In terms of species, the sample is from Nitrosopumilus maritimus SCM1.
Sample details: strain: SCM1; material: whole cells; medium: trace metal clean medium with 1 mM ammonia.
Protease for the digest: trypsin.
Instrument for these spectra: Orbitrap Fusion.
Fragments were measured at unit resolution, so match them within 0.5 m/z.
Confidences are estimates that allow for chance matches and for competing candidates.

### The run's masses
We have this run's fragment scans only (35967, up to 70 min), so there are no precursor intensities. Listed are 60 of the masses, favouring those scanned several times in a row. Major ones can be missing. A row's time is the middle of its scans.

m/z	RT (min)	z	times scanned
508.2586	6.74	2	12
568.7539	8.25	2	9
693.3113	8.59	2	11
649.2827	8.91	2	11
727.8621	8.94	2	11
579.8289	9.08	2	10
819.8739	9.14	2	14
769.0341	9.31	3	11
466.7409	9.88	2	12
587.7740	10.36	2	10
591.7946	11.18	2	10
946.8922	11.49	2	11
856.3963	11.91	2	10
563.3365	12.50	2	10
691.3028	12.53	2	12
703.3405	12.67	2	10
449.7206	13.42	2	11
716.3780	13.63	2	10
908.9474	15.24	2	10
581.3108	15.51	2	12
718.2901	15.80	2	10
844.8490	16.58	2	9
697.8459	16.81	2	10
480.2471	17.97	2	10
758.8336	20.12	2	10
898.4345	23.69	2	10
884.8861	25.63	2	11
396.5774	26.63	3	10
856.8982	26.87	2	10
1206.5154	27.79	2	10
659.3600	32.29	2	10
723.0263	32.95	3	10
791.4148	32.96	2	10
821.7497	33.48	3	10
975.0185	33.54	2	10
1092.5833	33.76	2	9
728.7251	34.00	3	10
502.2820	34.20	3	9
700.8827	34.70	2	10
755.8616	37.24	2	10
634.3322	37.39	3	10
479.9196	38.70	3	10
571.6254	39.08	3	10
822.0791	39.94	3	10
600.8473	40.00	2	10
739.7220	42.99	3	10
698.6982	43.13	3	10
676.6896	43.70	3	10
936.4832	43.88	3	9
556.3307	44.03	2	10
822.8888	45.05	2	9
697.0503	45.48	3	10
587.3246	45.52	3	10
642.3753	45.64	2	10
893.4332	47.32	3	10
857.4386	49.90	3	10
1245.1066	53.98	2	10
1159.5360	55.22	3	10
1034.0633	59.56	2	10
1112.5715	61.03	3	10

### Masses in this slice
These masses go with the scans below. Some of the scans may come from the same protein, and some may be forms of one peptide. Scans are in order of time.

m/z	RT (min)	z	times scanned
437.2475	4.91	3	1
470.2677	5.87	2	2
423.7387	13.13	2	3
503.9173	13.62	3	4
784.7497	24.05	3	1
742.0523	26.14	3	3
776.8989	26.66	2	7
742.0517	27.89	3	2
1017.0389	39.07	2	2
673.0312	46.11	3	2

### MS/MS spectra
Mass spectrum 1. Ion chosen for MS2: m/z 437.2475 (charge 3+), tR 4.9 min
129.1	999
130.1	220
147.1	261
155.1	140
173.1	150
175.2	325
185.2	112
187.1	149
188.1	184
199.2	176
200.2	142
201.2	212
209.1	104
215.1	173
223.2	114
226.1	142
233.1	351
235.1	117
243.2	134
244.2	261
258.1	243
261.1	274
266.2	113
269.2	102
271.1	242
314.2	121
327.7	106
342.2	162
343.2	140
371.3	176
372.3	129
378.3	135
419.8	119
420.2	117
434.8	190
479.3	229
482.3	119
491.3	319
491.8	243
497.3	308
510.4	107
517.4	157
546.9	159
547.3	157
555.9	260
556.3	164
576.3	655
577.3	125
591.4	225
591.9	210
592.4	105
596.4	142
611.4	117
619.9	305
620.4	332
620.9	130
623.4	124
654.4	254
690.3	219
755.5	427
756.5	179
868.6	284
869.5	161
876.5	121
Assignments: 147.1 y1; 261.1 y2; 517.4 y4; 654.4 y5; 755.5 y6; 378.3 y6++; 868.6 y7; 434.8 y7++; 491.3 y8++; 555.9 y9++; 591.4 y10++; 619.9 y11++; 129.1 b2; 243.2 y2-H2O; 244.2 y2-NH3; 756.5 y6 M+1; 869.5 y7 M+1
Rank 1: AGAEIITHKQNK
Reliability: confident, 99%
Source protein: Glycosyl transferase family 2 (Nmar_0165, A9A1U0)

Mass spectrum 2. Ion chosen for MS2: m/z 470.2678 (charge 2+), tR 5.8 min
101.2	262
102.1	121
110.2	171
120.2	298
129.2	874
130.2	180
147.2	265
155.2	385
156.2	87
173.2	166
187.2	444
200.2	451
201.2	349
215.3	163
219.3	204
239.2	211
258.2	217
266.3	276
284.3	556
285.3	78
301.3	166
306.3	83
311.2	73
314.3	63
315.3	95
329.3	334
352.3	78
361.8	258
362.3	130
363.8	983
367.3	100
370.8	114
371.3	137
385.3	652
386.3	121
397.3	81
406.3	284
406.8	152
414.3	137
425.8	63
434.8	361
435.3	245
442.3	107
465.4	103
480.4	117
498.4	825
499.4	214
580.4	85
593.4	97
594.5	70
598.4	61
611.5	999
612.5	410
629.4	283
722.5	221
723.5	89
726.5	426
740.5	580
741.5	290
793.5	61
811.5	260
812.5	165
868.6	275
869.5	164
Relative to scan 1, this peptide measures about 370.20 Da lighter. The peaks in common include that scan's b2 and y1. Moved by the same mass, divided by the ion's charge: scan 1's y5 to 284.3 (y2 here), y6 to 385.3 (y3 here), y7 to 498.4 (y4 here), y8++ to 306.3 (y5++ here), y9++ to 370.8 (y6++ here).
Assignments: 147.2 y1; 284.3 y2; 385.3 y3; 498.4 y4; 611.5 y5; 306.3 y5++; 740.5 y6; 370.8 y6++; 811.5 y7; 406.3 y7++; 868.6 y8; 434.8 y8++; 129.2 b2; 200.2 b3; 329.3 b4; 442.3 b5; 266.3 y2-H2O; 367.3 y3-H2O; 480.4 y4-H2O; 593.4 y5-H2O; 722.5 y6-H2O; 425.8 y8-H2O++; 311.2 b4-H2O; 101.2 a2; 414.3 a5; 397.3 b8++ or y7-H2O++; 110.2 immonium H; 386.3 y3 M+1; 499.4 y4 M+1; 612.5 y5 M+1; 741.5 y6 M+1; 812.5 y7 M+1; 869.5 y8 M+1
Rank 1: AGAEIITHK
Reliability: confident, 99%
Source protein: Glycosyl transferase family 2 (Nmar_0165, A9A1U0)

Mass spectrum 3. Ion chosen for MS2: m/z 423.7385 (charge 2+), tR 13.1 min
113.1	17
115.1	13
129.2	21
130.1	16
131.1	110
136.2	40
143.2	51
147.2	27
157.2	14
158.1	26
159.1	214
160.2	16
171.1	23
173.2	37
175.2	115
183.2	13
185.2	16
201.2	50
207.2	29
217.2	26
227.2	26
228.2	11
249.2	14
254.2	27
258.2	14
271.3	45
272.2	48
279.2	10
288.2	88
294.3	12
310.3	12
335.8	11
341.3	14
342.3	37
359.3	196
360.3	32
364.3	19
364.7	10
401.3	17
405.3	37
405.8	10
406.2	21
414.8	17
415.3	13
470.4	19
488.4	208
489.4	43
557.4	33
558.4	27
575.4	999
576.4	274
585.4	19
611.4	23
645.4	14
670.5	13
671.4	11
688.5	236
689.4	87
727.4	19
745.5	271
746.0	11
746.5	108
Assignments: 175.2 y1; 359.3 y3; 488.4 y4; 575.4 y5; 688.5 y6; 745.5 y7; 159.1 b2; 272.2 b3; 158.1 y1-NH3; 271.3 y2-NH3; 557.4 y5-H2O; 254.2 b3-H2O; 131.1 a2; 288.2 y2 or y5++; 360.3 y3 M+1; 489.4 y4 M+1; 576.4 y5 M+1; 689.4 y6 M+1
Rank 1: TGLSEALR
Reliability: confident, 99%
Source protein: Glycosyl transferase family 2 (Nmar_0165, A9A1U0)

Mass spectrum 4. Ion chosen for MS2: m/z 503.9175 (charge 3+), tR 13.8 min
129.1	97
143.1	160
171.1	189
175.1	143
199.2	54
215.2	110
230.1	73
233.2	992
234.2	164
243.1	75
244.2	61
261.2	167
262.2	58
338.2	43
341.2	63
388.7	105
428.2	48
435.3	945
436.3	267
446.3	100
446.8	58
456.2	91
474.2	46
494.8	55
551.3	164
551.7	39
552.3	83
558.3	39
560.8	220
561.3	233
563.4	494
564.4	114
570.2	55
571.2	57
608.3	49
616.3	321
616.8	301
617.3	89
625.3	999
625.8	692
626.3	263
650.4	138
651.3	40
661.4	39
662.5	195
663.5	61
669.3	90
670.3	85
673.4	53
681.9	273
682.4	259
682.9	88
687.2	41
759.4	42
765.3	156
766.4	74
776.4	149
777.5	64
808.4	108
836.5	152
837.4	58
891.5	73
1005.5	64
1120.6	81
Assignments: 175.1 y1; 338.2 y2; 435.3 y3; 563.4 y4; 662.5 y5; 776.4 y6; 388.7 y6++; 891.5 y7; 446.3 y7++; 1005.5 y8; 1120.6 y9; 560.8 y9++; 625.3 y10++; 681.9 y11++; 261.2 b2; 474.2 b8++; 759.4 y6-NH3; 616.3 y10-H2O++; 243.1 b2-H2O; 233.2 a2; 436.3 y3 M+1; 564.4 y4 M+1; 663.5 y5 M+1; 777.5 y6 M+1
Rank 1: FLEDNDNVKPYR
Reliability: confident, 99%
Source protein: Glycosyl transferase family 2 (Nmar_0165, A9A1U0)

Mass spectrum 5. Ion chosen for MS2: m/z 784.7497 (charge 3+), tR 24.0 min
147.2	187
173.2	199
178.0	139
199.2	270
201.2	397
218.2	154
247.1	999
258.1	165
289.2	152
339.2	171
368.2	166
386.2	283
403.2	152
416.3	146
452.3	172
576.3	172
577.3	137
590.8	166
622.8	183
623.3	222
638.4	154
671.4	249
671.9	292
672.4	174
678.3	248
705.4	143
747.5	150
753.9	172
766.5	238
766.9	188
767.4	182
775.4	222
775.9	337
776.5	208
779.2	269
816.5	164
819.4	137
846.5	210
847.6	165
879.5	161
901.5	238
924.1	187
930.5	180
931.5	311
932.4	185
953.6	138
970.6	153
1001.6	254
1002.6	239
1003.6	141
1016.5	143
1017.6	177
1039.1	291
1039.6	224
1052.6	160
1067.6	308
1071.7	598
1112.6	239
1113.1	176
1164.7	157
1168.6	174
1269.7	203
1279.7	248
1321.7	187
Assignments: 147.2 y1; 218.2 y2; 1164.7 y11; 1279.7 y12; 753.9 y14++; 1039.1 y20++; 1112.6 y21++; 747.5 b7; 846.5 b8; 623.3 b12++; 1067.6 b20++; 201.2 y2-NH3; 258.1 b2-H2O; 931.5 a9
Rank 1: KFATSVLVINDGSSDKTEEIAK
Reliability: fairly confident, 90%
Source protein: Glycosyl transferase family 2 (Nmar_0165, A9A1U0)

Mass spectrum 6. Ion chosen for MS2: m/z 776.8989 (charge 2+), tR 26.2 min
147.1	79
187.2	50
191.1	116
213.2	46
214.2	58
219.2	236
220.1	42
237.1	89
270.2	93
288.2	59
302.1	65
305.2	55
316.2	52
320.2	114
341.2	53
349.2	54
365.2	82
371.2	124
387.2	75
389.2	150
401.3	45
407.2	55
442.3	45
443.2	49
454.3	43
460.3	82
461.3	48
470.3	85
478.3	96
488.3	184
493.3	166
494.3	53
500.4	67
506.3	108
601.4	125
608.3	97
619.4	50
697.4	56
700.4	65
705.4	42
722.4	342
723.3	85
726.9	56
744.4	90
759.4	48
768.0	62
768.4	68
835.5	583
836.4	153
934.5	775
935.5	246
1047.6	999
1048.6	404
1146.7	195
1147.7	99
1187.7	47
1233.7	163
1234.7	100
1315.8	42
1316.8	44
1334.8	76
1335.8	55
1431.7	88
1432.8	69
Assignments: 147.1 y1; 349.2 y3; 493.3 y5; 608.3 y6; 722.4 y7; 835.5 y8; 934.5 y9; 1047.6 y10; 1146.7 y11; 1233.7 y12; 1334.8 y13; 219.2 b2; 320.2 b3; 407.2 b4; 506.3 b5; 619.4 b6; 705.4 y7-NH3; 1316.8 y13-H2O; 302.1 b3-H2O; 389.2 b4-H2O; 488.3 b5-H2O; 601.4 b6-H2O; 700.4 b7-H2O; 1187.7 b12-NH3; 191.1 a2; 478.3 a5; 768.0 p-H2O++; 494.3 y5 M+1; 723.3 y7 M+1; 836.4 y8 M+1; 935.5 y9 M+1; 1048.6 y10 M+1; 1147.7 y11 M+1; 1234.7 y12 M+1; 1335.8 y13 M+1
Rank 1: FATSVLVINDGSSDK
Reliability: confident, 99%
Source protein: Glycosyl transferase family 2 (Nmar_0165, A9A1U0)

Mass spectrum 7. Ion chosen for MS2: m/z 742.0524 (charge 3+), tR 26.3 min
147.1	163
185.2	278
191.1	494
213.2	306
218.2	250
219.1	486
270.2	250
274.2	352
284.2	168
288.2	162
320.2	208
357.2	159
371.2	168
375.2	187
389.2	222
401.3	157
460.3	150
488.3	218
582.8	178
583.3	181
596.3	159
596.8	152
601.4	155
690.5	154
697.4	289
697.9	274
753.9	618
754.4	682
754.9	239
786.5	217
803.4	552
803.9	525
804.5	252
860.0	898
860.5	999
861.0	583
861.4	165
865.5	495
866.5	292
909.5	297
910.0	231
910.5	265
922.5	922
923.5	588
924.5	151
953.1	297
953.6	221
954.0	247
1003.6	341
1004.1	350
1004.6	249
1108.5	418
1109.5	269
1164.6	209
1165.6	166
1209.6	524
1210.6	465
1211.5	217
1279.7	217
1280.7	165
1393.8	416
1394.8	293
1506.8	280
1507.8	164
Compared with scan 5, this peptide measures about 128.09 Da lighter. Shared peaks include scan 5's y1, y2, y11, y12 and y14++.
Assignments: 147.1 y1; 218.2 y2; 460.3 y4; 690.5 y6; 1164.6 y11; 583.3 y11++; 1279.7 y12; 1393.8 y13; 697.4 y13++; 1506.8 y14; 753.9 y14++; 803.4 y15++; 860.0 y16++; 909.5 y17++; 953.1 y18++; 1003.6 y19++; 219.1 b2; 320.2 b3; 488.3 b5-H2O; 601.4 b6-H2O; 191.1 a2; 389.2 b4-H2O or y11+++; 1165.6 y11 M+1; 1280.7 y12 M+1; 1394.8 y13 M+1; 1507.8 y14 M+1
Rank 1: FATSVLVINDGSSDKTEEIAK
Reliability: confident, 99%
Source protein: Glycosyl transferase family 2 (Nmar_0165, A9A1U0)

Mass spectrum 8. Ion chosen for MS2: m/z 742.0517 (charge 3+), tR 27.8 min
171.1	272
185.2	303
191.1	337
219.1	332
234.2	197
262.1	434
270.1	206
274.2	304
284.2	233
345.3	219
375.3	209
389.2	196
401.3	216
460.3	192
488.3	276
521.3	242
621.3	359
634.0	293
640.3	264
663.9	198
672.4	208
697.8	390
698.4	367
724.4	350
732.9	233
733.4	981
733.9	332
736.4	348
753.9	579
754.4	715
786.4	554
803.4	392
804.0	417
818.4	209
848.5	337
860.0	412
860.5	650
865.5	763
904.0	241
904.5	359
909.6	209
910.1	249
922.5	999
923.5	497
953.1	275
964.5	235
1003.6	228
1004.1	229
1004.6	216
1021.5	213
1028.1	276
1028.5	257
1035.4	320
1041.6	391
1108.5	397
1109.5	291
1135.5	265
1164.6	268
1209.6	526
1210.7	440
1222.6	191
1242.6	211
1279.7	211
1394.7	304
Same precursor as scan 7. Shared peaks include that scan's y4, y11, y12, y14++, y15++, y16++, y17++ and y18++.
Assignments: 460.3 y4; 1164.6 y11; 1279.7 y12; 640.3 y12++; 753.9 y14++; 803.4 y15++; 860.0 y16++; 909.6 y17++; 953.1 y18++; 219.1 b2; 672.4 y6-H2O; 488.3 b5-H2O; 191.1 a2; 389.2 b4-H2O or y11+++; 818.4 y7 or b16++; 736.4 p-H2O+++
Rank 1: FATSVLVINDGSSDKTEEIAK
Reliability: confident, 99%
Source protein: Glycosyl transferase family 2 (Nmar_0165, A9A1U0)

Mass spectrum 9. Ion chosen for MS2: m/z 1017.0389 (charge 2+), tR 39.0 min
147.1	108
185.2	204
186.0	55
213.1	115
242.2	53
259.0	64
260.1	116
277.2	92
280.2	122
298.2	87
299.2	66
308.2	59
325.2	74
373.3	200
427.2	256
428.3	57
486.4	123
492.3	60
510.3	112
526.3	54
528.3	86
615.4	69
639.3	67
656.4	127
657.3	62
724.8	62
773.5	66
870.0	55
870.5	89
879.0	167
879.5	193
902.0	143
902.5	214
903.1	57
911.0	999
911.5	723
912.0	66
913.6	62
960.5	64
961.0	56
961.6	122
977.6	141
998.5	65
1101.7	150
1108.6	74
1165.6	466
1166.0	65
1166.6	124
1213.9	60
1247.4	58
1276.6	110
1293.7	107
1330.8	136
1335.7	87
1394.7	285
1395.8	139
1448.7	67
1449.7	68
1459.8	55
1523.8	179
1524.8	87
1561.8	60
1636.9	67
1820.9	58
Assignments: 147.1 y1; 260.1 y2; 373.3 y3; 486.4 y4; 615.4 y5; 773.5 y7; 977.6 y9; 1108.6 y10; 1165.6 y11; 1293.7 y12; 1394.7 y13; 1523.8 y14; 1636.9 y15; 1820.9 y17; 911.0 y17++; 213.1 b2; 510.3 b5; 639.3 b6; 242.2 y2-H2O; 902.5 y8-H2O; 1276.6 y12-NH3; 902.0 y17-H2O++; 492.3 b5-H2O; 1330.8 b13-NH3; 185.2 a2; 1395.8 y13 M+1; 1524.8 y14 M+1
Rank 1: IVPSLETQGMGM(ox)SAEILLK
Reliability: leaning, 75%
Other contenders: IVPSLETQGM(ox)GMSAEILLK, doubtful, 25%
Source protein: Glycosyl transferase family 2 (Nmar_0165, A9A1U0)

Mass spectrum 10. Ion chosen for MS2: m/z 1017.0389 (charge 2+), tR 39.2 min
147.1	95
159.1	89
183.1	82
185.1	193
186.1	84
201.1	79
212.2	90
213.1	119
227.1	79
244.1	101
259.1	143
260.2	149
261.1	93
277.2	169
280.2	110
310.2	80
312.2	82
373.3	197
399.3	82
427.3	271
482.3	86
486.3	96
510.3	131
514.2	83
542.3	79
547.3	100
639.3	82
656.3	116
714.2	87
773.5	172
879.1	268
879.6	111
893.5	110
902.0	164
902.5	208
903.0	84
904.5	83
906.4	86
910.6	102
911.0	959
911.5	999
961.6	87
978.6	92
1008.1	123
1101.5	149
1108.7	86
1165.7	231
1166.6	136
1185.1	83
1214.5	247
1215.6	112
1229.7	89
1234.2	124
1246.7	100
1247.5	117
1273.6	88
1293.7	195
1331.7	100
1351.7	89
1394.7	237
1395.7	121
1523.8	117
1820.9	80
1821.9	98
Assignments: 147.1 y1; 260.2 y2; 373.3 y3; 486.3 y4; 773.5 y7; 904.5 y8; 961.6 y9; 1108.7 y10; 1165.7 y11; 1293.7 y12; 1394.7 y13; 1523.8 y14; 1820.9 y17; 911.0 y17++; 213.1 b2; 310.2 b3; 510.3 b5; 639.3 b6; 185.1 a2; 482.3 a5; 1101.5 a11; 1008.1 p-H2O++; 1166.6 y11 M+1; 1395.7 y13 M+1; 1821.9 y17 M+1
Rank 1: IVPSLETQGM(ox)GMSAEILLK
Reliability: confident, 98%
Source protein: Glycosyl transferase family 2 (Nmar_0165, A9A1U0)

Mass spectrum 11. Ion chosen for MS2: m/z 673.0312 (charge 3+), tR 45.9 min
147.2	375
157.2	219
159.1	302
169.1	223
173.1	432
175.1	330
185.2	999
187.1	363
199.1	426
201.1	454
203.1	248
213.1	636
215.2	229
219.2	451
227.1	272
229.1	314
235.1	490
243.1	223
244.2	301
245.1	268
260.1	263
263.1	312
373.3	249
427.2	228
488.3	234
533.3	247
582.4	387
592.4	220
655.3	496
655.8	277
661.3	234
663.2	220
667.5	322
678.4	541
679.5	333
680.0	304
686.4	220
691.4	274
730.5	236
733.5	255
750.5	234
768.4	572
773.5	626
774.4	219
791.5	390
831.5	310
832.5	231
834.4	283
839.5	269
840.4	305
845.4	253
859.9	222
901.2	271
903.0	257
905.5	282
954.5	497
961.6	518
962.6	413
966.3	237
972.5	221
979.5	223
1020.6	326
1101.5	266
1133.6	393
Relative to scan 10, the neutral mass is about 15.99 Da lighter. Recurring here: that scan's b2, y1, y2, y3, y7 and y9. Moved by the same mass, divided by the ion's charge: scan 10's y17++ to 903.0.
Assignments: 147.2 y1; 260.1 y2; 373.3 y3; 686.4 y6; 773.5 y7; 961.6 y9; 903.0 y17++; 213.1 b2; 243.1 y2-NH3; 845.4 y16-H2O++; 185.2 a2; 774.4 y7 M+1
Rank 1: IVPSLETQGMGMSAEILLK
Reliability: fairly confident, 90%
Source protein: Glycosyl transferase family 2 (Nmar_0165, A9A1U0)

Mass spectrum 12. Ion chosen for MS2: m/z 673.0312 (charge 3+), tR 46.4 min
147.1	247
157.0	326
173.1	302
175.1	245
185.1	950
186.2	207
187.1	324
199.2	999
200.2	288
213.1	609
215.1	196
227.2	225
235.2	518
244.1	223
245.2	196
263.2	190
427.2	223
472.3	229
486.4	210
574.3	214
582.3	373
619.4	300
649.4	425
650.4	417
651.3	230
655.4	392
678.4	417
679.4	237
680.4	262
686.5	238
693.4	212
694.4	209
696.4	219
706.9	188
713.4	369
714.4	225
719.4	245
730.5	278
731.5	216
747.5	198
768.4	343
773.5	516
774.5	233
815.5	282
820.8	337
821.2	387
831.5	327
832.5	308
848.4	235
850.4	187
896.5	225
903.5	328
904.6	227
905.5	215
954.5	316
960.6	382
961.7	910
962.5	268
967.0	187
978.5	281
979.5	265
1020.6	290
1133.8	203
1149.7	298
Same precursor as scan 11. Recurring here: that scan's b2, y1, y6, y7, y9 and y17++.
Assignments: 147.1 y1; 486.4 y4; 686.5 y6; 773.5 y7; 961.7 y9; 1149.7 y11; 903.5 y17++; 213.1 b2; 850.4 b8-H2O; 185.1 a2; 774.5 y7 M+1
Rank 1: IVPSLETQGMGMSAEILLK
Reliability: confident, 99%
Source protein: Glycosyl transferase family 2 (Nmar_0165, A9A1U0)

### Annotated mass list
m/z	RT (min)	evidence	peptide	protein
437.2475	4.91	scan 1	AGAEIITHKQNK	Glycosyl transferase family 2 (A9A1U0)
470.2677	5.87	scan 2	AGAEIITHK	Glycosyl transferase family 2 (A9A1U0)
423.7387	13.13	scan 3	TGLSEALR	Glycosyl transferase family 2 (A9A1U0)
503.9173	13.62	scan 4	FLEDNDNVKPYR	Glycosyl transferase family 2 (A9A1U0)
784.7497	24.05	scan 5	KFATSVLVINDGSSDKTEEIAK	Glycosyl transferase family 2 (A9A1U0)
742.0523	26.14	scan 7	FATSVLVINDGSSDKTEEIAK	Glycosyl transferase family 2 (A9A1U0)
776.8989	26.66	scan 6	FATSVLVINDGSSDK	Glycosyl transferase family 2 (A9A1U0)
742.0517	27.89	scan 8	FATSVLVINDGSSDKTEEIAK	Glycosyl transferase family 2 (A9A1U0)
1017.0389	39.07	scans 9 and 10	IVPSLETQGM(ox)GMSAEILLK	Glycosyl transferase family 2 (A9A1U0)
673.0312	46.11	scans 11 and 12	IVPSLETQGMGMSAEILLK	Glycosyl transferase family 2 (A9A1U0)

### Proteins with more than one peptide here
- Scans 1, 2, 3, 4, 5, 6, 7, 8, 9, 10, 11 and 12: 8 peptides of Glycosyl transferase family 2 (Nmar_0165, A9A1U0). These scans cover residues 39-60, 62-73, 81-88, 128-139 and 176-194 of its 321 residues.